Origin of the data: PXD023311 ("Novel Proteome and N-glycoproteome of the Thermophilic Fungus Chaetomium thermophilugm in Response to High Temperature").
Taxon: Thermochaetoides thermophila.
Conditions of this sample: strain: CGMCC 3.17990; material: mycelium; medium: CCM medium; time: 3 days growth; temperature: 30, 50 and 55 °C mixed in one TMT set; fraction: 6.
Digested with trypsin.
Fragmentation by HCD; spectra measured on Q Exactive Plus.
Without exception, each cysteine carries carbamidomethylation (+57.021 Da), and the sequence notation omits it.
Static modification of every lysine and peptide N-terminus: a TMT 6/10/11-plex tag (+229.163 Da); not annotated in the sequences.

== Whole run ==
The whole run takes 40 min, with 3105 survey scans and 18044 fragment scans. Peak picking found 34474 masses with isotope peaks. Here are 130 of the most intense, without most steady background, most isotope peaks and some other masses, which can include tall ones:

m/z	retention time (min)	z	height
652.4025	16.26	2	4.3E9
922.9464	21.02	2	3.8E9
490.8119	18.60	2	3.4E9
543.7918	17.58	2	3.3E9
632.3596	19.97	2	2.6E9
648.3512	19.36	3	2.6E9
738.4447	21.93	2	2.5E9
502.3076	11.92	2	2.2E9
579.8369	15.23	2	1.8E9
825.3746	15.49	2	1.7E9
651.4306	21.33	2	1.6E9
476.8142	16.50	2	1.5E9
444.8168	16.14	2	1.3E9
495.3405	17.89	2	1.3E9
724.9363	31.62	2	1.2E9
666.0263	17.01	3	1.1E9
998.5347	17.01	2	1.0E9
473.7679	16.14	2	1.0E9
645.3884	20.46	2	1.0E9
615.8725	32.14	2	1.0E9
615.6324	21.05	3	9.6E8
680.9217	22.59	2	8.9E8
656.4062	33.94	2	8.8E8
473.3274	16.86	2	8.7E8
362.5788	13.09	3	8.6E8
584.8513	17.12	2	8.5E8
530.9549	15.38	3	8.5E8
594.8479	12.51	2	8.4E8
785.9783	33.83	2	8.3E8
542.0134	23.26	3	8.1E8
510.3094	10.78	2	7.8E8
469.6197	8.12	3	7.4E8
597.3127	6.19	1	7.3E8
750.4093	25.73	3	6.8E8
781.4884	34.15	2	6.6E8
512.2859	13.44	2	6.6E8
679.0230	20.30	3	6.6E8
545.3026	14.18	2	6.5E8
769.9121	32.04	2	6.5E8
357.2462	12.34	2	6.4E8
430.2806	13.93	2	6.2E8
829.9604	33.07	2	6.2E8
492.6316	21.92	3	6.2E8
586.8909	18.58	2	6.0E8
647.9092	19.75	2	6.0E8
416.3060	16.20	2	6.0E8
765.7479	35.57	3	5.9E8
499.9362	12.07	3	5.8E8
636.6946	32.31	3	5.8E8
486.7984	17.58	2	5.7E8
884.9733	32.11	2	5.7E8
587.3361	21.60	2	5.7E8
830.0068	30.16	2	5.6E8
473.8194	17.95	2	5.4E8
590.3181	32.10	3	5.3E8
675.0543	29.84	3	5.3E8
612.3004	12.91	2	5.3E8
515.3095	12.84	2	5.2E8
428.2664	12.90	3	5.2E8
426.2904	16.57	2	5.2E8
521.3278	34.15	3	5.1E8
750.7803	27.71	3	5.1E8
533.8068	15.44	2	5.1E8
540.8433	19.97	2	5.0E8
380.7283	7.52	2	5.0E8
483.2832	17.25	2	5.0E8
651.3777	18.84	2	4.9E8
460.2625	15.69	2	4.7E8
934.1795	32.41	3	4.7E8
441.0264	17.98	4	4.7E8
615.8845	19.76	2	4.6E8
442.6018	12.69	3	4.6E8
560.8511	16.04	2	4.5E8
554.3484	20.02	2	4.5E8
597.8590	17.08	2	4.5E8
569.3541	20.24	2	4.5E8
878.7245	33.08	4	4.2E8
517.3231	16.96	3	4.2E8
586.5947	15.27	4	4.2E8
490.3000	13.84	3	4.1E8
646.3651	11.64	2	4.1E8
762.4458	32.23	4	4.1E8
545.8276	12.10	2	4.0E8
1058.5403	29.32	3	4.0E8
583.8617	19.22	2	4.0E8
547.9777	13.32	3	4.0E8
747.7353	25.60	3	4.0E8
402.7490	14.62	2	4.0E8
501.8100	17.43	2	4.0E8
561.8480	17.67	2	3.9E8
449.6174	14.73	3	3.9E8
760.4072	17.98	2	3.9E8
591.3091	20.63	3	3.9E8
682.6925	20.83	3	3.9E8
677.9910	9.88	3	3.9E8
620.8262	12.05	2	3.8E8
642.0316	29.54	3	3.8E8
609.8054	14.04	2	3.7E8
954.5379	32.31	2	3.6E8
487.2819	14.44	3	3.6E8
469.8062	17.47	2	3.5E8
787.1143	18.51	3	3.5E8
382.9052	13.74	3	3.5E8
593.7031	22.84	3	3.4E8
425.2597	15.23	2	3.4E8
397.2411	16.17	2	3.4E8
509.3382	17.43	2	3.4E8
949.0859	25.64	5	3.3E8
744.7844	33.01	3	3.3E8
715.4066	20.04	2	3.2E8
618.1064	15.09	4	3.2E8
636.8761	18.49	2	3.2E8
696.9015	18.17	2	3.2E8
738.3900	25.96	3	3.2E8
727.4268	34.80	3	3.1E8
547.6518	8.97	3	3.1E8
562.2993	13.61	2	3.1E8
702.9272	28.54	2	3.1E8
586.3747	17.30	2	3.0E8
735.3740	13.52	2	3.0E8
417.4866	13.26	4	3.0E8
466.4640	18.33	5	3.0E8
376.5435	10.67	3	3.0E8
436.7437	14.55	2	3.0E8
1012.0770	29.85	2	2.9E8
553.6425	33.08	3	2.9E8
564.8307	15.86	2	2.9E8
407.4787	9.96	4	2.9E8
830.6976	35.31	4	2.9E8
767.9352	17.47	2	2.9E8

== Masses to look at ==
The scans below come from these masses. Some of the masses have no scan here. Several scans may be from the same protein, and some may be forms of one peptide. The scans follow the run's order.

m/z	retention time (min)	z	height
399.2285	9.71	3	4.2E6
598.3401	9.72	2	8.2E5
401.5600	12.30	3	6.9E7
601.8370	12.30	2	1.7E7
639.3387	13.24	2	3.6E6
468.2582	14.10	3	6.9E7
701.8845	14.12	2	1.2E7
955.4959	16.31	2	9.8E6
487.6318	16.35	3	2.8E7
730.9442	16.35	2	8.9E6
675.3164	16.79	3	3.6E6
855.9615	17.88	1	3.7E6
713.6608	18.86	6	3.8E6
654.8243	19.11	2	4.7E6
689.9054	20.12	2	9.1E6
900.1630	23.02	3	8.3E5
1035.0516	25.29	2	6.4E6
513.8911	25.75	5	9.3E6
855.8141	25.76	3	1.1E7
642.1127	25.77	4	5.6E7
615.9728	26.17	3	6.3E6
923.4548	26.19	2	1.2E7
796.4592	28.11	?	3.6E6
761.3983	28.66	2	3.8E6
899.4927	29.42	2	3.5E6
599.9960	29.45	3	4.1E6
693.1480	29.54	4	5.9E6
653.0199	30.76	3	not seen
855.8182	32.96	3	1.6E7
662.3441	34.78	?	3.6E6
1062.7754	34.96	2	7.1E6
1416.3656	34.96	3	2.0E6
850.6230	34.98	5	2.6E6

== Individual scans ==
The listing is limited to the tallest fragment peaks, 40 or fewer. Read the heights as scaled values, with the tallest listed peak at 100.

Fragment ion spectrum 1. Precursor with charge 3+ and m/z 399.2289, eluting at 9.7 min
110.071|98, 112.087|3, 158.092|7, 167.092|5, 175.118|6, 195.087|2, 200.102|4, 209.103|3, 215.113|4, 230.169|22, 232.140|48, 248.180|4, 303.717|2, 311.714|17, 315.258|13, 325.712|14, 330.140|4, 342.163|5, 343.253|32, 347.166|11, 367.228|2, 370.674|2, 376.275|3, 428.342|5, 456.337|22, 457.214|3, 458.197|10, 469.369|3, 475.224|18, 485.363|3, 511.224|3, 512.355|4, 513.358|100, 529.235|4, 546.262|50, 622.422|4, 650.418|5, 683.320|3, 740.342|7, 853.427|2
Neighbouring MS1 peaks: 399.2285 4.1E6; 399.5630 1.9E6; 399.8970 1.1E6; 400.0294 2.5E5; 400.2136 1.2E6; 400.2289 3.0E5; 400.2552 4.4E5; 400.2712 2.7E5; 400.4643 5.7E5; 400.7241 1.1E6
Top candidate: LIGHAQN[+0.9840]GR - confident
Protein: Putative calcium ion binding protein (CTHT_0015240, G0S1Y0, Chaetomium thermophilum)
What each peak is: 110.071 -> immonium H; 112.087 -> immonium R-NH3; 158.092 -> y1-NH3; 167.092 -> internal GH-CO; 175.118 -> y1; 195.087 -> internal GH; 200.102 -> internal AQ; 209.103 -> internal HA; 215.113 -> y2-NH3; 230.169 -> tag ion; 232.140 -> y2; 315.258 -> a1; 325.712 -> b4++; 330.140 -> y3-NH3; 342.163 -> y6++; 343.253 -> b1; 347.166 -> y3; 370.674 -> y7++; 428.342 -> a2; 456.337 -> b2; 457.214 -> y4-H2O; 458.197 -> y4-NH3; 475.224 -> y4; 485.363 -> a3; 513.358 -> b3; 529.235 -> y5-NH3; 546.262 -> y5; 622.422 -> a4; 650.418 -> b4; 683.320 -> y6; 740.342 -> y7; 853.427 -> y8

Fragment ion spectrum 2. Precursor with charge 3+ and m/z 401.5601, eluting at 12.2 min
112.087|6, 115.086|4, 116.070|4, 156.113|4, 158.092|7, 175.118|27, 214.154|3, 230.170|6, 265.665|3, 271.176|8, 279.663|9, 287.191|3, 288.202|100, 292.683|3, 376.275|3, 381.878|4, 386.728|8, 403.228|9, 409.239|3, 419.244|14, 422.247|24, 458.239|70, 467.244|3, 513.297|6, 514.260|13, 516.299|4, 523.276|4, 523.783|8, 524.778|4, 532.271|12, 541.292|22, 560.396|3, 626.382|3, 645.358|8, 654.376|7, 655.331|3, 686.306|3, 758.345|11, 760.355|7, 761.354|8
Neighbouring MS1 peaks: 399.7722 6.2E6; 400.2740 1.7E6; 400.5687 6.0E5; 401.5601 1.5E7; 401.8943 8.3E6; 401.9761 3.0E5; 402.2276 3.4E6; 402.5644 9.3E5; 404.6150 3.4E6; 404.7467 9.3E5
Top candidate: GDRLEDLR - probable
Protein: V-SNARE coiled-coil homology domain-containing protein (CTHT_0014800, G0S1U0, Chaetomium thermophilum)
What each peak is: 112.087 -> immonium R-NH3; 158.092 -> y1-NH3; 175.118 -> y1; 230.170 -> tag ion; 271.176 -> y2-NH3; 279.663 -> b3++; 287.191 -> b1; 288.202 -> y2; 403.228 -> y3; 458.239 -> b6++; 514.260 -> y4-H2O; 532.271 -> y4; 541.292 -> b3-NH3; 645.358 -> y5; 654.376 -> b4-NH3

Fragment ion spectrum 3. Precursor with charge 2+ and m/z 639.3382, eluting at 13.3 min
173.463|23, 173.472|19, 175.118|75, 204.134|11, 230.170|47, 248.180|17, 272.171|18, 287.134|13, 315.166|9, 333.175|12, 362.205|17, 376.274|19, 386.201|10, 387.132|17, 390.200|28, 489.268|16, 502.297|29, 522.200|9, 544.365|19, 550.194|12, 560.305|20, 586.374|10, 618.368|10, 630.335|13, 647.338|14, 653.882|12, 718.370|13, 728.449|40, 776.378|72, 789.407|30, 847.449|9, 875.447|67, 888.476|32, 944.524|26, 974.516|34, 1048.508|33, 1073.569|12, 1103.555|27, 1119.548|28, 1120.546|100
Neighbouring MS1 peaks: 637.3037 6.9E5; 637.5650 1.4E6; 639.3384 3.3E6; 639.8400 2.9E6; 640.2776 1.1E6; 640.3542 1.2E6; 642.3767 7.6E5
Top candidate: CVASEVVER - confident
Protein: Protein-serine/threonine kinase (CTHT_0061220, G0SF91, Chaetomium thermophilum)
What each peak is: 175.118 -> y1; 230.170 -> tag ion; 287.134 -> y2-NH3; 362.205 -> a1; 386.201 -> y3-NH3; 390.200 -> b1; 489.268 -> b2; 502.297 -> y4; 560.305 -> b3; 630.335 -> parent-H2O++; 647.338 -> b4; 718.370 -> y6; 776.378 -> b5; 789.407 -> y7; 847.449 -> a6; 875.447 -> b6; 888.476 -> y8; 974.516 -> b7; 1103.555 -> b8

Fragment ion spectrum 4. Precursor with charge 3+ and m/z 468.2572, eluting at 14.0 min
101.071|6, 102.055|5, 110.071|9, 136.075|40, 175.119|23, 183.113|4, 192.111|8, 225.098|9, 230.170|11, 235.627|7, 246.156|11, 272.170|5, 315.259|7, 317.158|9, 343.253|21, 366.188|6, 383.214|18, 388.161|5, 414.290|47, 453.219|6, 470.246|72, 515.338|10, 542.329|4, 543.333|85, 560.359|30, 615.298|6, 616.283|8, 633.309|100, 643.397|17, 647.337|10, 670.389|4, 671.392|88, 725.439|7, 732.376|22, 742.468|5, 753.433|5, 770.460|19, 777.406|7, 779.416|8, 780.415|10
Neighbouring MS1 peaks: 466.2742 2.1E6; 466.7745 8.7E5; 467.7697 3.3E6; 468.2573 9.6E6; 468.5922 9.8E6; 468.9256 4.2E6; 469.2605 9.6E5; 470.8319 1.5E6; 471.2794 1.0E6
Top candidate: IAEQVYSHAR - confident
Protein: Arginase (CTHT_0049080, G0SB67, Chaetomium thermophilum)
What each peak is: 101.071 -> immonium Q; 102.055 -> immonium E; 110.071 -> immonium H; 136.075 -> immonium Y; 175.119 -> y1; 192.111 -> y3++; 225.098 -> internal SH; 230.170 -> tag ion; 235.627 -> y4++; 246.156 -> y2; 315.259 -> a1; 317.158 -> y5++; 343.253 -> b1; 366.188 -> y3-NH3; 383.214 -> y3; 388.161 -> internal YSH; 414.290 -> b2; 453.219 -> y4-NH3; 470.246 -> y4; 515.338 -> a3; 543.333 -> b3; 615.298 -> y5-H2O; 616.283 -> y5-NH3; 633.309 -> y5; 643.397 -> a4; 671.392 -> b4; 732.376 -> y6; 742.468 -> a5; 753.433 -> b5-NH3; 770.460 -> b5

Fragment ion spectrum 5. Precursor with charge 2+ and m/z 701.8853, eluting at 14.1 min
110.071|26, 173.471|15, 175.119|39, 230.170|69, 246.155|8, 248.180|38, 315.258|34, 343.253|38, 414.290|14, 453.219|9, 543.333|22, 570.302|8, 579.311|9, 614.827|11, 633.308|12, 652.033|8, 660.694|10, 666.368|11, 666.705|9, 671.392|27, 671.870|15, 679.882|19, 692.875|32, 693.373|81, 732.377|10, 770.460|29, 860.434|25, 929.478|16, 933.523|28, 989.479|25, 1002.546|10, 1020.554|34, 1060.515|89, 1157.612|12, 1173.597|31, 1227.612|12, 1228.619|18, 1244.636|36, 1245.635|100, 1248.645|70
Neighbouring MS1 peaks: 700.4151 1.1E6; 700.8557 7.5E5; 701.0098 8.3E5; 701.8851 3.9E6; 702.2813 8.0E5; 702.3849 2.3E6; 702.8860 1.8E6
The same neutral mass as scan 4, at another charge and at about the same time. Recurring here: scan 4's b2, b3, b4, b5, y1, y2, y5 and y6.
Top candidate: IAEQVYSHAR - confident
Protein: Arginase (CTHT_0049080, G0SB67, Chaetomium thermophilum)
What each peak is: 110.071 -> immonium H; 175.119 -> y1; 230.170 -> tag ion; 246.155 -> y2; 315.258 -> a1; 343.253 -> b1; 414.290 -> b2; 453.219 -> y4-NH3; 543.333 -> b3; 570.302 -> b8-H2O++; 579.311 -> b8++; 614.827 -> b9++; 633.308 -> y5; 671.392 -> b4; 692.875 -> parent-H2O++; 693.373 -> parent-NH3++; 732.377 -> y6; 770.460 -> b5; 860.434 -> y7; 933.523 -> b6; 989.479 -> y8; 1002.546 -> b7-H2O; 1020.554 -> b7; 1060.515 -> y9; 1157.612 -> b8

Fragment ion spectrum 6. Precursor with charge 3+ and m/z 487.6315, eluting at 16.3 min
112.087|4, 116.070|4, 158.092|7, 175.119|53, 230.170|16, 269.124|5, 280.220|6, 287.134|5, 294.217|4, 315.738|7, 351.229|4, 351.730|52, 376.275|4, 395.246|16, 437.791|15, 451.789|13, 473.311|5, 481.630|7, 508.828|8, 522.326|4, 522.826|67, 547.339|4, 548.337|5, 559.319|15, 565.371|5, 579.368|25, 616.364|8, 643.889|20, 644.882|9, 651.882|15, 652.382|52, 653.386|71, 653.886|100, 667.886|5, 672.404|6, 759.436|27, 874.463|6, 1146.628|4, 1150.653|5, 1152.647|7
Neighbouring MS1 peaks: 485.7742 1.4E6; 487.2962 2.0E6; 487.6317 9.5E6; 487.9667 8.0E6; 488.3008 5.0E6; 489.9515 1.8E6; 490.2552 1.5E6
Top candidate: KDSIAALER - confident
Protein: Putative calcium ion binding protein (CTHT_0015240, G0S1Y0, Chaetomium thermophilum)
What each peak is: 112.087 -> immonium R-NH3; 158.092 -> y1-NH3; 175.119 -> y1; 230.170 -> tag ion; 287.134 -> y2-NH3; 294.217 -> b1++; 351.730 -> b2++; 395.246 -> b3++; 451.789 -> b4++; 481.630 -> parent-H2O+++; 522.826 -> b6++; 559.319 -> y5; 579.368 -> b7++; 643.889 -> b8++; 672.404 -> y6; 759.436 -> y7; 874.463 -> y8

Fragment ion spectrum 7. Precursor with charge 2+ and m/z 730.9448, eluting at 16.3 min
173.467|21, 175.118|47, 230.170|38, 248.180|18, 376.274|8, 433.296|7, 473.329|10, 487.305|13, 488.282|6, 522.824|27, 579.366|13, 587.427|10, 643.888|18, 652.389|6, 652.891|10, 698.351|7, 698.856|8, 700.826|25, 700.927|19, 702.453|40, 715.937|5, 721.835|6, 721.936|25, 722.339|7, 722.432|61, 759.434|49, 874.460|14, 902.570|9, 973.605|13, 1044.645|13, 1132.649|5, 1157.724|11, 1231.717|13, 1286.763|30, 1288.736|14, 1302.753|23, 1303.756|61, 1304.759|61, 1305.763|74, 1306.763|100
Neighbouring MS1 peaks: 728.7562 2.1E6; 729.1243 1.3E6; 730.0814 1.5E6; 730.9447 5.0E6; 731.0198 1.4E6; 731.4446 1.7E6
Same neutral mass as scan 6, in a different charge state and at about the same time. The peaks in common include that scan's b6++, b7++, b8++, y1, y7 and y8.
Top candidate: KDSIAALER - confident
Protein: Putative calcium ion binding protein (CTHT_0015240, G0S1Y0, Chaetomium thermophilum)
What each peak is: 175.118 -> y1; 230.170 -> tag ion; 487.305 -> b5++; 488.282 -> y4; 522.824 -> b6++; 579.366 -> b7++; 587.427 -> b1; 643.888 -> b8++; 702.453 -> b2; 721.936 -> parent-H2O++; 722.432 -> parent-NH3++; 759.434 -> y7; 874.460 -> y8; 902.570 -> b4; 973.605 -> b5; 1044.645 -> b6; 1157.724 -> b7; 1286.763 -> b8

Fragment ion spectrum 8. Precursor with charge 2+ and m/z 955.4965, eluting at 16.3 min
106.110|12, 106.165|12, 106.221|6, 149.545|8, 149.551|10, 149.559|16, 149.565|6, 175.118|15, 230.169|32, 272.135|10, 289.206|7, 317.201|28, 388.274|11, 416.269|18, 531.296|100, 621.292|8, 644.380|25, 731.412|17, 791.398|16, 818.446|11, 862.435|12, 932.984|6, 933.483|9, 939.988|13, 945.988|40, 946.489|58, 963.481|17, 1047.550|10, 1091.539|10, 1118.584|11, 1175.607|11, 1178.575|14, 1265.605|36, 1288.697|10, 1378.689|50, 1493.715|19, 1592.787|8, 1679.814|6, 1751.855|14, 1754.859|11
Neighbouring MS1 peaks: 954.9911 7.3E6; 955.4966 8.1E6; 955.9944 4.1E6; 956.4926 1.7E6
Top candidate: SVDISSQTAGLSSSANR at M+1 - confident
Protein: Nuclear protein localization protein 4 (CTHT_0009420, G0S0B4, Chaetomium thermophilum)
What each peak is: 175.118 -> y1; 230.169 -> tag ion; 272.135 -> y2-NH3; 289.206 -> a1; 317.201 -> b1; 388.274 -> a2; 416.269 -> b2; 531.296 -> b3; 621.292 -> y6; 644.380 -> b4; 731.412 -> b5; 791.398 -> y8; 818.446 -> b6; 862.435 -> y9; 945.988 -> parent-H2O++; 946.489 -> parent-H2O++ 13C; 963.481 -> y10; 1047.550 -> b8; 1091.539 -> y11; 1118.584 -> b9; 1175.607 -> b10; 1178.575 -> y12; 1265.605 -> y13; 1288.697 -> b11; 1378.689 -> y14; 1493.715 -> y15; 1592.787 -> y16

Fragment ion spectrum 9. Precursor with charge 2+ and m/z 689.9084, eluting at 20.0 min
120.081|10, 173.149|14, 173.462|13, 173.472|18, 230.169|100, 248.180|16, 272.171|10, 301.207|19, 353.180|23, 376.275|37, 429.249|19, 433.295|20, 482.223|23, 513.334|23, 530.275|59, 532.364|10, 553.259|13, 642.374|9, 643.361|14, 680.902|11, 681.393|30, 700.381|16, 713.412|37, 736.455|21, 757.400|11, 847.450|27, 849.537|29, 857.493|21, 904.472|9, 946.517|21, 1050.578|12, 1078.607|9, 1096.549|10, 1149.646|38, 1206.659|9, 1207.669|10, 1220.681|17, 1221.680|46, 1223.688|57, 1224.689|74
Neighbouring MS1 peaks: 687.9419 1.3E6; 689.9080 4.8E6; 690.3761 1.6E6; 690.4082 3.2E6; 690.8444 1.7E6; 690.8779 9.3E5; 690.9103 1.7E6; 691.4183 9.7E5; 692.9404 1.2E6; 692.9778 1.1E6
Top candidate: VNANEFVK - likely; alternatively VNAENFVK - unlikely
These differ by one swap of neighbours.
Protein: Cellular morphogenesis protein (CTHT_0003490, G0RZM5, Chaetomium thermophilum), if the peptide is right
What each peak is (first sequence): 120.081 -> immonium F; 230.169 -> tag ion; 376.275 -> y1; 680.902 -> parent-H2O++; 681.393 -> parent-NH3++; 757.400 -> b5; 904.472 -> b6; 1050.578 -> y7

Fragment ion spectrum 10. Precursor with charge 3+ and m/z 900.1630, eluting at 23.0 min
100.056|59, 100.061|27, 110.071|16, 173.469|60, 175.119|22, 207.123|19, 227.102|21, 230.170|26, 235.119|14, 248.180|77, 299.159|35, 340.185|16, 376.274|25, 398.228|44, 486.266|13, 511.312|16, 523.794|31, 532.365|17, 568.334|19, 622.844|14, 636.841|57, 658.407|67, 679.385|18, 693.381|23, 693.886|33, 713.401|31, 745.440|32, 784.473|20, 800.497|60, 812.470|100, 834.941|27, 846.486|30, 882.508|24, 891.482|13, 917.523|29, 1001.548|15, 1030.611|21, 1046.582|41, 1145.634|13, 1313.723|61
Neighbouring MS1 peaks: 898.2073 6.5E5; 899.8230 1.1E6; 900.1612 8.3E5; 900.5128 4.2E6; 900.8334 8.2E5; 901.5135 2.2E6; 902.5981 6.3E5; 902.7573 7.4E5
Top candidate: no reliable match

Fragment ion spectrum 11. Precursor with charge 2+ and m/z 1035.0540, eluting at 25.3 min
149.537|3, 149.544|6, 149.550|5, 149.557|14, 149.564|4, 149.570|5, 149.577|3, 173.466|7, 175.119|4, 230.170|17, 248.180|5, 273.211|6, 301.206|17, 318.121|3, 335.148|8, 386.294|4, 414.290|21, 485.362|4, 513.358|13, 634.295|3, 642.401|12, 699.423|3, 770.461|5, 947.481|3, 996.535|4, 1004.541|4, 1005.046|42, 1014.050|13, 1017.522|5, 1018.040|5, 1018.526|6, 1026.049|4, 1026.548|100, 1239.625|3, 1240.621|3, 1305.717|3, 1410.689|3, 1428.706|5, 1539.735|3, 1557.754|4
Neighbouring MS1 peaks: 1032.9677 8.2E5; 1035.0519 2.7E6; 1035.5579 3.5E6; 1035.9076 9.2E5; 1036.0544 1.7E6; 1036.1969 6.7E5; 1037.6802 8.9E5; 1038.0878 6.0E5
Top candidate: no reliable match

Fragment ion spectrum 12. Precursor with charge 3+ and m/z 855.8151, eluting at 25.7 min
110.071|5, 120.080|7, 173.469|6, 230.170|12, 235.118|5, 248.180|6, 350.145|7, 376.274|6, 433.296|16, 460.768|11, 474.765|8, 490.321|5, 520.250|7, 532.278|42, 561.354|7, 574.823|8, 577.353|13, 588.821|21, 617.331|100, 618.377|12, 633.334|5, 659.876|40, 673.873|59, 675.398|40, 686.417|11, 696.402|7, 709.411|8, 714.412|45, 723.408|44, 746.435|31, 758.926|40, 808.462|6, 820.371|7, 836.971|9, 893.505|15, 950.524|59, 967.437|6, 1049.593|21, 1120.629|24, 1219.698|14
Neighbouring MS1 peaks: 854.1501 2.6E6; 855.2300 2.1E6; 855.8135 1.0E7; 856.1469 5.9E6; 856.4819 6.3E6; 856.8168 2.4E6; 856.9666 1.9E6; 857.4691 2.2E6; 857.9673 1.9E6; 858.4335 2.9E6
Top candidate: FLSHPHDLGIVAVGFAGGQGK - confident
Protein: Arginase (CTHT_0049080, G0SB67, Chaetomium thermophilum)
What each peak is: 110.071 -> immonium H; 120.080 -> immonium F; 230.170 -> tag ion; 235.118 -> internal HP; 350.145 -> internal PHD; 376.274 -> y1; 433.296 -> y2; 474.765 -> b6++; 490.321 -> b2; 520.250 -> internal PHDLG; 532.278 -> b7++; 561.354 -> y3; 577.353 -> b3; 588.821 -> b8++; 617.331 -> b9++; 618.377 -> y4; 633.334 -> internal PHDLGI; 673.873 -> b10++; 675.398 -> y5; 686.417 -> a4; 696.402 -> b4-H2O; 714.412 -> b4; 723.408 -> b11++; 746.435 -> y6; 758.926 -> b12++; 808.462 -> b13++; 836.971 -> b14++; 893.505 -> y7; 950.524 -> y8; 1049.593 -> y9; 1120.629 -> y10; 1219.698 -> y11

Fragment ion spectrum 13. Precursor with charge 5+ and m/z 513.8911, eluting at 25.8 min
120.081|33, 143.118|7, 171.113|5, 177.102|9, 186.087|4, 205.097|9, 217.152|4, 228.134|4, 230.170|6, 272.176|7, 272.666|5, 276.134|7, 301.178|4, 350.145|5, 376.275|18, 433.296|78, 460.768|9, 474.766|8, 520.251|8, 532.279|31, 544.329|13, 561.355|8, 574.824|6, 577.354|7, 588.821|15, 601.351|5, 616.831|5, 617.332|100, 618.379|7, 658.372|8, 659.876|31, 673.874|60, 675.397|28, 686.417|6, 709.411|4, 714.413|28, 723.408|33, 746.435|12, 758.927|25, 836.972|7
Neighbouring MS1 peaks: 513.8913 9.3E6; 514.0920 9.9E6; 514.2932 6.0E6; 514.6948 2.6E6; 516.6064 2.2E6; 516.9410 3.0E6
Same neutral mass as scan 12, in a different charge state and at about the same time. Recurring here: that scan's b12++, b14++, y1, y2, y3, y4, y5 and y6.
Top candidate: FLSHPHDLGIVAVGFAGGQGK - confident
Protein: Arginase (CTHT_0049080, G0SB67, Chaetomium thermophilum)
What each peak is: 120.081 -> immonium F; 143.118 -> internal LG-CO; 171.113 -> internal LG; 177.102 -> internal GF-CO; 186.087 -> internal GQ; 205.097 -> internal GF; 217.152 -> y2++; 228.134 -> internal AVG; 230.170 -> tag ion; 272.666 -> y3-NH3++; 276.134 -> internal GFA; 301.178 -> y4-NH3++; 350.145 -> internal PHD; 376.275 -> y1; 433.296 -> y2; 474.766 -> b6++; 520.251 -> internal PHDLG; 532.279 -> b7++; 544.329 -> y3-NH3; 561.355 -> y3; 577.354 -> b3; 588.821 -> b8++; 601.351 -> y4-NH3; 617.332 -> b9++; 618.379 -> y4; 658.372 -> y5-NH3; 673.874 -> b10++; 675.397 -> y5; 686.417 -> a4; 714.413 -> b4; 723.408 -> b11++; 746.435 -> y6; 758.927 -> b12++; 836.972 -> b14++

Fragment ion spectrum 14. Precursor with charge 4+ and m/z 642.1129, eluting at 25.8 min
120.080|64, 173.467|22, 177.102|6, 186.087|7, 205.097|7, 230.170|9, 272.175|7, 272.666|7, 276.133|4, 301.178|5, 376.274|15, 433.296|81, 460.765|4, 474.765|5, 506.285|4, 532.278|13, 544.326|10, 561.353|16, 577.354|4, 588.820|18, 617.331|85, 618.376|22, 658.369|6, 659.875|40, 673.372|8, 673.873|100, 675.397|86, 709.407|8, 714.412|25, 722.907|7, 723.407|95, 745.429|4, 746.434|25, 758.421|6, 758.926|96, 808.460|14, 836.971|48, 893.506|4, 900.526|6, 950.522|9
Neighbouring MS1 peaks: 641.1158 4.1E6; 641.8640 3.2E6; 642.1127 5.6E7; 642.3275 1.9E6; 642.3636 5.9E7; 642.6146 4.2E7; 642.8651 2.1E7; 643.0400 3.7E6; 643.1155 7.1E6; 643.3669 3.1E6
Same neutral mass as scan 12, at another charge and at about the same time. Recurring here: that scan's y1, y2, y3, y4, y5, y6, y7 and y8.
Top candidate: FLSHPHDLGIVAVGFAGGQGK - confident
Protein: Arginase (CTHT_0049080, G0SB67, Chaetomium thermophilum)
What each peak is: 120.080 -> immonium F; 177.102 -> internal GF-CO; 186.087 -> internal GQ; 205.097 -> internal GF; 230.170 -> tag ion; 272.666 -> y3-NH3++; 276.133 -> internal GFA; 301.178 -> y4-NH3++; 376.274 -> y1; 433.296 -> y2; 474.765 -> b6++; 506.285 -> b12+++; 532.278 -> b7++; 544.326 -> y3-NH3; 561.353 -> y3; 577.354 -> b3; 588.820 -> b8++; 617.331 -> b9++; 618.376 -> y4; 658.369 -> y5-NH3; 673.873 -> b10++; 675.397 -> y5; 714.412 -> b4; 723.407 -> b11++; 746.434 -> y6; 758.926 -> b12++; 808.460 -> b13++; 836.971 -> b14++; 893.506 -> y7; 950.522 -> y8

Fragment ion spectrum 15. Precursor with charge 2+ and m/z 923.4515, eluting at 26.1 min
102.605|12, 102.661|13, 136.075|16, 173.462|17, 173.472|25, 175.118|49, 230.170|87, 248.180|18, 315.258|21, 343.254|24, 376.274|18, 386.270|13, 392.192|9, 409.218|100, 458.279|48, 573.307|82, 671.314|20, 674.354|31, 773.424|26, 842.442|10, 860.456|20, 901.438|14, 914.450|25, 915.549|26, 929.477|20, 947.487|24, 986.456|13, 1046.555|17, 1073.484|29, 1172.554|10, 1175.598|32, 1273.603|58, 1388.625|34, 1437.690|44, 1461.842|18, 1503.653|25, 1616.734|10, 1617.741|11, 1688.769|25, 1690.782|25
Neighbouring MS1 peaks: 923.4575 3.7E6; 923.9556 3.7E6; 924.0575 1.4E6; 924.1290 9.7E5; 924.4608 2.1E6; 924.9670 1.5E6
Top candidate: LDDTVSSVEFDYAR - confident
Protein: Histone acetyltransferase type B catalytic subunit (CTHT_0069790, G0SHF0, Chaetomium thermophilum)
What each peak is: 136.075 -> immonium Y; 175.118 -> y1; 230.170 -> tag ion; 315.258 -> a1; 343.254 -> b1; 392.192 -> y3-NH3; 409.218 -> y3; 458.279 -> b2; 573.307 -> b3; 671.314 -> y5; 674.354 -> b4; 773.424 -> b5; 842.442 -> b6-H2O; 860.456 -> b6; 914.450 -> parent-H2O++; 929.477 -> b7-H2O; 947.487 -> b7; 986.456 -> y8; 1046.555 -> b8; 1073.484 -> y9; 1172.554 -> y10; 1175.598 -> b9; 1273.603 -> y11; 1388.625 -> y12; 1437.690 -> b11; 1503.653 -> y13

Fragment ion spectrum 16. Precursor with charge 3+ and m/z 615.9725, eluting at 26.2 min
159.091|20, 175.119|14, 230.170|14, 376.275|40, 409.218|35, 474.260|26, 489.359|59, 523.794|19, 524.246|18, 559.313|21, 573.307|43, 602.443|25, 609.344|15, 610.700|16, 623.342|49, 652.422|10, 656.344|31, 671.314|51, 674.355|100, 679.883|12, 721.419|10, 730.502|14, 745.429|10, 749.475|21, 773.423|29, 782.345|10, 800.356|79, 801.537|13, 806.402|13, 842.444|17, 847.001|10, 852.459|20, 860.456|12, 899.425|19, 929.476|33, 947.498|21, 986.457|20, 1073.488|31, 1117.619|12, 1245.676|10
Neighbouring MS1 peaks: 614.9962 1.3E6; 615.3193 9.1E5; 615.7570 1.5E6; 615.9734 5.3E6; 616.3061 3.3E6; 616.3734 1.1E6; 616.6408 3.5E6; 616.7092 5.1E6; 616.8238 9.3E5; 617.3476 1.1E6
Same neutral mass as scan 15, in a different charge state and at about the same time. The peaks in common include that scan's b4, b5, b6, y1, y3, y5, y8 and y9.
Top candidate: LDDTVSSVEFDYAR - confident
Protein: Histone acetyltransferase type B catalytic subunit (CTHT_0069790, G0SHF0, Chaetomium thermophilum)
What each peak is: 175.119 -> y1; 230.170 -> tag ion; 409.218 -> y3; 524.246 -> y4; 573.307 -> b3; 656.344 -> b4-H2O; 671.314 -> y5; 674.355 -> b4; 745.429 -> a5; 773.423 -> b5; 782.345 -> y6-H2O; 800.356 -> y6; 842.444 -> b6-H2O; 860.456 -> b6; 899.425 -> y7; 929.476 -> b7-H2O; 986.457 -> y8; 1073.488 -> y9
Likely also present: RPFTSEVAQILK, charge 3, m/z 616.38; its peaks: 376.275 -> y1; 489.359 -> y2; 602.443 -> y3; 730.502 -> y4; 801.537 -> y5; 1117.619 -> b8; 1245.676 -> b9

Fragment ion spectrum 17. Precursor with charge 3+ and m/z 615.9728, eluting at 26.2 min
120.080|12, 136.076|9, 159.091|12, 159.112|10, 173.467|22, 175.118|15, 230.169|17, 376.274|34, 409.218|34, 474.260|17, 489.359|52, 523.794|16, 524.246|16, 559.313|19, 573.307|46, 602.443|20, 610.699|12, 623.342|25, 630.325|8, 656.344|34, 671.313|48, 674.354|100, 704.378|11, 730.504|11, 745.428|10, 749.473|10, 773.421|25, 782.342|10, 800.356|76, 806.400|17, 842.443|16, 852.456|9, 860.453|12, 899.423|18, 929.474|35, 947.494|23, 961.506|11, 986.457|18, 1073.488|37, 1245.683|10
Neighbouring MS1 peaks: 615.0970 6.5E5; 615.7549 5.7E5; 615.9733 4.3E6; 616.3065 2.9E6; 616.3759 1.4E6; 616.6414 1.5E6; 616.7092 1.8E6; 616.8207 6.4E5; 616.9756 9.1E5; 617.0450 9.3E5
Same precursor as scan 16 and at about the same time. Recurring here: that scan's y1, y3, y4, y5, y6, y7, y8 and y9.
Top candidate: LDDTVSSVEFDYAR - confident
Protein: Histone acetyltransferase type B catalytic subunit (CTHT_0069790, G0SHF0, Chaetomium thermophilum)
What each peak is: 120.080 -> immonium F; 136.076 -> immonium Y; 175.118 -> y1; 230.169 -> tag ion; 409.218 -> y3; 524.246 -> y4; 573.307 -> b3; 656.344 -> b4-H2O; 671.313 -> y5; 674.354 -> b4; 745.428 -> a5; 773.421 -> b5; 782.342 -> y6-H2O; 800.356 -> y6; 842.443 -> b6-H2O; 860.453 -> b6; 899.423 -> y7; 929.474 -> b7-H2O; 947.494 -> b7; 986.457 -> y8; 1073.488 -> y9

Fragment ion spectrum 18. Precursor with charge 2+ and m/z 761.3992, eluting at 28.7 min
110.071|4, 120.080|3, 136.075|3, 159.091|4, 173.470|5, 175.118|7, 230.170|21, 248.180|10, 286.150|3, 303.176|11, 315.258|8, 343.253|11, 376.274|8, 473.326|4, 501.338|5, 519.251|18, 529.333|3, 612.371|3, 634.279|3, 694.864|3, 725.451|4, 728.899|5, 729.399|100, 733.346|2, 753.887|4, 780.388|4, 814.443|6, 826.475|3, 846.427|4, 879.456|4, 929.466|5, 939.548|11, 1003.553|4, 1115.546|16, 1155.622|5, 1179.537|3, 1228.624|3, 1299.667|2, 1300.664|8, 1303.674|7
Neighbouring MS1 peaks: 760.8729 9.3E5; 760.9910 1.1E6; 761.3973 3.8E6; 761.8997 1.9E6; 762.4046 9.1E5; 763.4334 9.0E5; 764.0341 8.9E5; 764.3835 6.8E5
Top candidate: IWM[+15.9949]LVDSEQR - confident
Protein: Putative calcium ion binding protein (CTHT_0015240, G0S1Y0, Chaetomium thermophilum)
What each peak is: 159.091 -> immonium W; 175.118 -> y1; 230.170 -> tag ion; 286.150 -> y2-NH3; 303.176 -> y2; 315.258 -> a1; 343.253 -> b1; 501.338 -> a2; 519.251 -> y4; 529.333 -> b2; 612.371 -> b3-CH4SO; 634.279 -> y5; 725.451 -> b4-CH4SO; 729.399 -> parent-CH4SO++; 733.346 -> y6; 846.427 -> y7; 929.466 -> y8-CH4SO; 939.548 -> b6-CH4SO; 1003.553 -> b6; 1115.546 -> y9-CH4SO; 1155.622 -> b8-CH4SO; 1179.537 -> y9

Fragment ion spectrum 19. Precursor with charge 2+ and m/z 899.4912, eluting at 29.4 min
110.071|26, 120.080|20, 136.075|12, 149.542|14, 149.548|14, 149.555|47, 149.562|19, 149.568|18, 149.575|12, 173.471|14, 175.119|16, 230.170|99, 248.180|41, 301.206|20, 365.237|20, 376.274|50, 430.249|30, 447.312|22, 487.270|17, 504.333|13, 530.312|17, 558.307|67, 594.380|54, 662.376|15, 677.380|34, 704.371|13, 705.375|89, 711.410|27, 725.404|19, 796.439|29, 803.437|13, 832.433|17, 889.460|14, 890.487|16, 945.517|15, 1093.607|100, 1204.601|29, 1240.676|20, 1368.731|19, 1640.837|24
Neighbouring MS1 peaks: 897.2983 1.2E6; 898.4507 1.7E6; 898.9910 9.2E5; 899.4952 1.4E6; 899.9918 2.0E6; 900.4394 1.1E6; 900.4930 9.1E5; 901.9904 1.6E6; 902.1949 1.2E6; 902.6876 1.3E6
Top candidate: AEGAFPSISDFAK - confident
Protein: Cyclin-like domain-containing protein (CTHT_0069020, G0SH78, Chaetomium thermophilum)
What each peak is: 120.080 -> immonium F; 230.170 -> tag ion; 301.206 -> b1; 376.274 -> y1; 430.249 -> b2; 447.312 -> y2; 487.270 -> b3; 530.312 -> a4; 558.307 -> b4; 594.380 -> y3; 677.380 -> a5; 705.375 -> b5; 796.439 -> y5; 889.460 -> b7; 890.487 -> parent-H2O++; 1093.607 -> y8; 1204.601 -> b10; 1240.676 -> y9; 1368.731 -> y11

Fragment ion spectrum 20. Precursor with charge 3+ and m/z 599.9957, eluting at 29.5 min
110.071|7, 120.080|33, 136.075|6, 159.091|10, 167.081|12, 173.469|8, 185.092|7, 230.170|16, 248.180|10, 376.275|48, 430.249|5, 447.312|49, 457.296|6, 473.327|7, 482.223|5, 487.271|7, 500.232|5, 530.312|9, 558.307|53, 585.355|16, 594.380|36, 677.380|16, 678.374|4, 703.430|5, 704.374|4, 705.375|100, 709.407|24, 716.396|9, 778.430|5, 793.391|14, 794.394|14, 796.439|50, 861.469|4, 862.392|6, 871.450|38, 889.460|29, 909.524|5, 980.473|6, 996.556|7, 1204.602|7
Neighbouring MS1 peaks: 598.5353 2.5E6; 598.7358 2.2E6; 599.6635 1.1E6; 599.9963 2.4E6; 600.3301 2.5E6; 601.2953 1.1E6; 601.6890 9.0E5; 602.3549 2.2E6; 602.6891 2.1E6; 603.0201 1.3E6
Same neutral mass as scan 19, at another charge and at about the same time. Shared peaks include that scan's b4, b5, b7, b10, y1, y2, y3 and y5.
Top candidate: AEGAFPSISDFAK - confident
Protein: Cyclin-like domain-containing protein (CTHT_0069020, G0SH78, Chaetomium thermophilum)
What each peak is: 120.080 -> immonium F; 167.081 -> internal PS-H2O; 185.092 -> internal PS; 230.170 -> tag ion; 376.275 -> y1; 430.249 -> b2; 447.312 -> y2; 487.271 -> b3; 500.232 -> internal PSISD; 530.312 -> a4; 558.307 -> b4; 594.380 -> y3; 677.380 -> a5; 705.375 -> b5; 709.407 -> y4; 778.430 -> y5-H2O; 796.439 -> y5; 861.469 -> a7; 871.450 -> b7-H2O; 889.460 -> b7; 909.524 -> y6; 996.556 -> y7; 1204.602 -> b10

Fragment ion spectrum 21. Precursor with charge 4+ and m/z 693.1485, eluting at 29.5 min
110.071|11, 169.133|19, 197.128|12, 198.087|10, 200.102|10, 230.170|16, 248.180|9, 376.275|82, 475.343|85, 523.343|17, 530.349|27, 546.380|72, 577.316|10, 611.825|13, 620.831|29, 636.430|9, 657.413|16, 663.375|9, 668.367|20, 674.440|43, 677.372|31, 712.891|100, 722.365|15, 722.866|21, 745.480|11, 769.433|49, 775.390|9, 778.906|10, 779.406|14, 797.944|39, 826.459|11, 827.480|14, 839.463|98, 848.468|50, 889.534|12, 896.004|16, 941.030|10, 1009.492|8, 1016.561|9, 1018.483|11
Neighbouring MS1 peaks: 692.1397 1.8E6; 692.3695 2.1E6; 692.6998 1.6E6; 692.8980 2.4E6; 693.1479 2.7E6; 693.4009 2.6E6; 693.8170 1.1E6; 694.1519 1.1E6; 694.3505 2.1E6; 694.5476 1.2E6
Top candidate: MVLTLGGDHSIAIGTIAGSAQAVK at M+1 - confident
Protein: Arginase (CTHT_0049080, G0SB67, Chaetomium thermophilum)
What each peak is: 110.071 -> immonium H; 200.102 -> internal AQ; 230.170 -> tag ion; 376.275 -> y1; 475.343 -> y2; 546.380 -> y3; 577.316 -> b9++; 611.825 -> b10-H2O++; 620.831 -> b10++; 657.413 -> y4-NH3; 668.367 -> b11-H2O++; 674.440 -> y4; 677.372 -> b11++; 712.891 -> b12++; 745.480 -> y5; 769.433 -> b13++; 797.944 -> b14++; 839.463 -> b15-H2O++; 848.468 -> b15++; 889.534 -> y7; 896.004 -> b16-H2O++; 1016.561 -> b8

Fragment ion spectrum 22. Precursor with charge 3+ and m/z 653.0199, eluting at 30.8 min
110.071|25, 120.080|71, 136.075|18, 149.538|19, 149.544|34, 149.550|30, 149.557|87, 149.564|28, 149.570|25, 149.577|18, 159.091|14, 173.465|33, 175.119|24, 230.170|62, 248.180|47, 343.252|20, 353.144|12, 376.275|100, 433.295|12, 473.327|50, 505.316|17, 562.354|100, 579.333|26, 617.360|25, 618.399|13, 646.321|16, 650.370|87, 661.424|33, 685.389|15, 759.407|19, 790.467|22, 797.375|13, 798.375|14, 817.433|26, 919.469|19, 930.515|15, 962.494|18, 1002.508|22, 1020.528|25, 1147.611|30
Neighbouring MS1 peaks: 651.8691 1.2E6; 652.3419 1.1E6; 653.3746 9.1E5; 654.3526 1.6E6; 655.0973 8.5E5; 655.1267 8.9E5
Top candidate: TFTAPN[+0.9840]GTFEVWK - probable
Protein: Histone acetyltransferase type B catalytic subunit (CTHT_0069790, G0SHF0, Chaetomium thermophilum)
What each peak is: 120.080 -> immonium F; 159.091 -> immonium W; 230.170 -> tag ion; 376.275 -> y1; 562.354 -> y2; 579.333 -> b3; 650.370 -> b4; 661.424 -> y3; 790.467 -> y4; 919.469 -> b7; 1002.508 -> b8-H2O; 1020.528 -> b8

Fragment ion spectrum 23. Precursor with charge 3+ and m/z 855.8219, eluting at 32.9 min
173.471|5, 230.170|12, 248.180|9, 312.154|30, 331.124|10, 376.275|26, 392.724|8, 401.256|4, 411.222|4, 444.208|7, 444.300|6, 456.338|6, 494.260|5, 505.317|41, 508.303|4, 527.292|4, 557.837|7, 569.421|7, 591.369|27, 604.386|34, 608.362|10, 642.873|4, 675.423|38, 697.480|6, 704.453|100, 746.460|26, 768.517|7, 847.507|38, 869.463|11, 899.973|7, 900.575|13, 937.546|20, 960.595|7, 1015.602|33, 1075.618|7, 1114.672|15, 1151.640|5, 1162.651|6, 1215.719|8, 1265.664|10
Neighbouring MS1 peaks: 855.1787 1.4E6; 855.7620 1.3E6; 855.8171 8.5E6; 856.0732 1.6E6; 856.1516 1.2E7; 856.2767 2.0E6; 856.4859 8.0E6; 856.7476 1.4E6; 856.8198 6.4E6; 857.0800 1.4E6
Top candidate: TIFIPVDVTSTSDITAAVEK - probable
Protein: Ketoreductase domain-containing protein (CTHT_0073890, G0SHZ1, Chaetomium thermophilum)
What each peak is: 230.170 -> tag ion; 312.154 -> internal PVD; 376.275 -> y1; 411.222 -> internal PVDV; 444.300 -> b2; 505.317 -> y2; 591.369 -> b3; 604.386 -> y3; 675.423 -> y4; 704.453 -> b4; 746.460 -> y5; 847.507 -> y6; 900.575 -> b6; 960.595 -> y7; 1015.602 -> b7; 1075.618 -> y8; 1114.672 -> b8; 1162.651 -> y9; 1215.719 -> b9

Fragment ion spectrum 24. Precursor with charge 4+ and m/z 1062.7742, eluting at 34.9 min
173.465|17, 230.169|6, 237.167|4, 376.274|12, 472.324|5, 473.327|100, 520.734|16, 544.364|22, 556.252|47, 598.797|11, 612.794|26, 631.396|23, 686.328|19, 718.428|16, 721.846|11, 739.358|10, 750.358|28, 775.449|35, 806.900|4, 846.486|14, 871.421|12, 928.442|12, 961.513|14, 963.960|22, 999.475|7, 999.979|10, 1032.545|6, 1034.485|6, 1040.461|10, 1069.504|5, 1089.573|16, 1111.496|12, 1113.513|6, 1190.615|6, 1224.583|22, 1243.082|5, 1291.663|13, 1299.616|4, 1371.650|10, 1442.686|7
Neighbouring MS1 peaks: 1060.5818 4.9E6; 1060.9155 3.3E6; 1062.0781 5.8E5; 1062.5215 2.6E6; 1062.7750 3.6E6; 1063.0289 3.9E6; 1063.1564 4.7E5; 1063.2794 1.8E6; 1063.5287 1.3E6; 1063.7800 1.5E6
Top candidate: EQHDWDAIFAGLENAASASQNLASTVTTGADAGSSAPK at M+1 - confident
Protein: Putative calcium ion binding protein (CTHT_0015240, G0S1Y0, Chaetomium thermophilum)
What each peak is: 230.169 -> tag ion; 237.167 -> y2++; 376.274 -> y1; 473.327 -> y2; 520.734 -> b6++; 544.364 -> y3; 556.252 -> b7++; 612.794 -> b8++; 631.396 -> y4; 686.328 -> b9++; 718.428 -> y5; 721.846 -> b10++; 739.358 -> b4; 750.358 -> b11++; 775.449 -> y6; 806.900 -> b12++; 846.486 -> y7; 871.421 -> b13++; 928.442 -> b14++; 961.513 -> y8; 963.960 -> b15++; 999.475 -> b16++; 999.979 -> b16++ 13C; 1032.545 -> y9; 1034.485 -> b17-NH3++; 1040.461 -> b6; 1069.504 -> b18-H2O++; 1089.573 -> y10; 1111.496 -> b7; 1113.513 -> b19-NH3++; 1190.615 -> y11; 1224.583 -> b8; 1243.082 -> b21++; 1291.663 -> y12; 1299.616 -> b22++; 1371.650 -> b9; 1442.686 -> b10

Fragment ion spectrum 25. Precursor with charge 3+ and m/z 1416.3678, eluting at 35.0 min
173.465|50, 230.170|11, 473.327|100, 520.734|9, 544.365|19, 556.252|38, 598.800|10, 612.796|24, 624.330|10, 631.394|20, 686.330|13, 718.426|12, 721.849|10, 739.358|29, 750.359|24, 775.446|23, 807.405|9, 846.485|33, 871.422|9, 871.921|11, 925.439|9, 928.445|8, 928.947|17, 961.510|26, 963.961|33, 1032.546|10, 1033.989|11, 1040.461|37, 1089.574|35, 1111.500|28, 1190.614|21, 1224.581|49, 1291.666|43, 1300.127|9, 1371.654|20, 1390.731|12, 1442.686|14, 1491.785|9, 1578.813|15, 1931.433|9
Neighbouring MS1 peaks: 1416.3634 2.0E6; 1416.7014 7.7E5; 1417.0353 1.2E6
Top candidate: EQHDWDAIFAGLENAASASQNLASTVTTGADAGSSAPK - confident
Protein: Putative calcium ion binding protein (CTHT_0015240, G0S1Y0, Chaetomium thermophilum)
What each peak is: 230.170 -> tag ion; 473.327 -> y2; 520.734 -> b6++; 544.365 -> y3; 556.252 -> b7++; 612.796 -> b8++; 624.330 -> b3; 631.394 -> y4; 686.330 -> b9++; 718.426 -> y5; 721.849 -> b10++; 739.358 -> b4; 750.359 -> b11++; 775.446 -> y6; 846.485 -> y7; 871.422 -> b13++; 871.921 -> b13++ 13C; 925.439 -> b5; 928.445 -> b14++; 928.947 -> b14++ 13C; 961.510 -> y8; 963.961 -> b15++; 1032.546 -> y9; 1033.989 -> b17-H2O++; 1040.461 -> b6; 1089.574 -> y10; 1111.500 -> b7; 1190.614 -> y11; 1224.581 -> b8; 1291.666 -> y12; 1371.654 -> b9; 1390.731 -> y13; 1442.686 -> b10; 1491.785 -> y14; 1578.813 -> y15

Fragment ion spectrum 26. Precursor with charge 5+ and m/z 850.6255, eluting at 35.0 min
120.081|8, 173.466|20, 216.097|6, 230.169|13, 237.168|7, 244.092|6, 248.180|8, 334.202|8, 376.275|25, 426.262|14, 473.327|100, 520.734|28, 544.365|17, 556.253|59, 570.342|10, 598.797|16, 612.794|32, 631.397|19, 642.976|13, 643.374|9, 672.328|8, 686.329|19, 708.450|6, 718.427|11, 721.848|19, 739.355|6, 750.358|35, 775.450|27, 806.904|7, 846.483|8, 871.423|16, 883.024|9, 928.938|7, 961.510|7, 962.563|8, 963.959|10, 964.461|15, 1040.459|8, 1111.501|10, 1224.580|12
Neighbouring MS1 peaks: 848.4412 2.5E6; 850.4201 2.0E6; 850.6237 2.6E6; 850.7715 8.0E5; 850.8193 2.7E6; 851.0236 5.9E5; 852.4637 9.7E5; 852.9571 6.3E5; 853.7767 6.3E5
Top candidate: EQHDWDAIFAGLENAASASQNLASTVTTGADAGSSAPK at M+2 - likely
Protein: Putative calcium ion binding protein (CTHT_0015240, G0S1Y0, Chaetomium thermophilum), if the peptide is right
What each peak is: 120.081 -> immonium F; 216.097 -> internal SQ; 230.169 -> tag ion; 237.168 -> y2++; 244.092 -> internal EN; 376.275 -> y1; 473.327 -> y2; 520.734 -> b6++; 544.365 -> y3; 556.253 -> b7++; 612.794 -> b8++; 631.397 -> y4; 686.329 -> b9++; 718.427 -> y5; 721.848 -> b10++; 739.355 -> b4; 750.358 -> b11++; 775.450 -> y6; 806.904 -> b12++; 846.483 -> y7; 871.423 -> b13++; 961.510 -> y8; 963.959 -> b15++; 964.461 -> b15++ 13C; 1040.459 -> b6; 1111.501 -> b7; 1224.580 -> b8

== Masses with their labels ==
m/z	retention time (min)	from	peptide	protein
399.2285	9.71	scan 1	LIGHAQN[+0.9840]GR	Putative calcium ion binding protein (G0S1Y0)
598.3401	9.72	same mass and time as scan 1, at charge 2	LIGHAQN[+0.9840]GR	Putative calcium ion binding protein (G0S1Y0)
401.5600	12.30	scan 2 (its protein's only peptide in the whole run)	GDRLEDLR	V-SNARE coiled-coil homology domain-containing protein (G0S1U0) (rests on one peptide)
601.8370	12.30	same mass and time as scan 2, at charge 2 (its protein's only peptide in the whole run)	GDRLEDLR	V-SNARE coiled-coil homology domain-containing protein (G0S1U0) (rests on one peptide)
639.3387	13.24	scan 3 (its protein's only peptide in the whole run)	CVASEVVER	Protein-serine/threonine kinase (G0SF91) (rests on one peptide)
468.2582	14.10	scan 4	IAEQVYSHAR	Arginase (G0SB67)
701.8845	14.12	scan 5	IAEQVYSHAR	Arginase (G0SB67)
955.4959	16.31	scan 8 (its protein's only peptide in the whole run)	SVDISSQTAGLSSSANR at M+1	Nuclear protein localization protein 4 (G0S0B4) (rests on one peptide)
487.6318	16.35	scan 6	KDSIAALER	Putative calcium ion binding protein (G0S1Y0)
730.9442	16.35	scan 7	KDSIAALER	Putative calcium ion binding protein (G0S1Y0)
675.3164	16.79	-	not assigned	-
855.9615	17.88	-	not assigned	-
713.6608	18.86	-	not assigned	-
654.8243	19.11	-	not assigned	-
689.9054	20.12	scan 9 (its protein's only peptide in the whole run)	VNANEFVK (uncertain)	Cellular morphogenesis protein (G0RZM5), if the peptide is right (rests on one peptide)
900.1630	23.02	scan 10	not assigned	-
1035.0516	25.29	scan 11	not assigned	-
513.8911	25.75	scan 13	FLSHPHDLGIVAVGFAGGQGK	Arginase (G0SB67)
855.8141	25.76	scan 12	FLSHPHDLGIVAVGFAGGQGK	Arginase (G0SB67)
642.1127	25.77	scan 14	FLSHPHDLGIVAVGFAGGQGK	Arginase (G0SB67)
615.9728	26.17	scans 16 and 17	LDDTVSSVEFDYAR	Histone acetyltransferase type B catalytic subunit (G0SHF0)
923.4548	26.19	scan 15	LDDTVSSVEFDYAR	Histone acetyltransferase type B catalytic subunit (G0SHF0)
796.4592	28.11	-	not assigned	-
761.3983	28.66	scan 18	IWM[+15.9949]LVDSEQR	Putative calcium ion binding protein (G0S1Y0)
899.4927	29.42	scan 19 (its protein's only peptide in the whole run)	AEGAFPSISDFAK	Cyclin-like domain-containing protein (G0SH78) (rests on one peptide)
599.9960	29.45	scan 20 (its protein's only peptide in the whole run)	AEGAFPSISDFAK	Cyclin-like domain-containing protein (G0SH78) (rests on one peptide)
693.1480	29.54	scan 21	MVLTLGGDHSIAIGTIAGSAQAVK at M+1	Arginase (G0SB67)
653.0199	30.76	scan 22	TFTAPN[+0.9840]GTFEVWK	Histone acetyltransferase type B catalytic subunit (G0SHF0)
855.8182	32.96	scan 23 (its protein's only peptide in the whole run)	TIFIPVDVTSTSDITAAVEK	Ketoreductase domain-containing protein (G0SHZ1) (rests on one peptide)
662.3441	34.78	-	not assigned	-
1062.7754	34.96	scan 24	EQHDWDAIFAGLENAASASQNLASTVTTGADAGSSAPK at M+1	Putative calcium ion binding protein (G0S1Y0)
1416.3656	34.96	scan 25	EQHDWDAIFAGLENAASASQNLASTVTTGADAGSSAPK	Putative calcium ion binding protein (G0S1Y0)
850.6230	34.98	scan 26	EQHDWDAIFAGLENAASASQNLASTVTTGADAGSSAPK at M+2 (uncertain)	Putative calcium ion binding protein (G0S1Y0), if the peptide is right

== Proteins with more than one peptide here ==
- Scans 1, 6, 7, 18, 24 and 25: 4 peptides of Putative calcium ion binding protein (CTHT_0015240, G0S1Y0, Chaetomium thermophilum). These scans cover residues 83-91, 182-191, 1131-1168 and 1230-1238 of its 1274 residues. Scan 26 may belong here too.
- Scans 4, 5, 12, 13, 14 and 21: 3 peptides of Arginase (CTHT_0049080, G0SB67, Chaetomium thermophilum). These scans cover residues 52-72, 138-147 and 151-174 of its 609 residues.
- Scans 15, 16, 17 and 22: 2 peptides of Histone acetyltransferase type B catalytic subunit (CTHT_0069790, G0SHF0, Chaetomium thermophilum). These scans cover residues 127-139 and 429-442 of its 509 residues.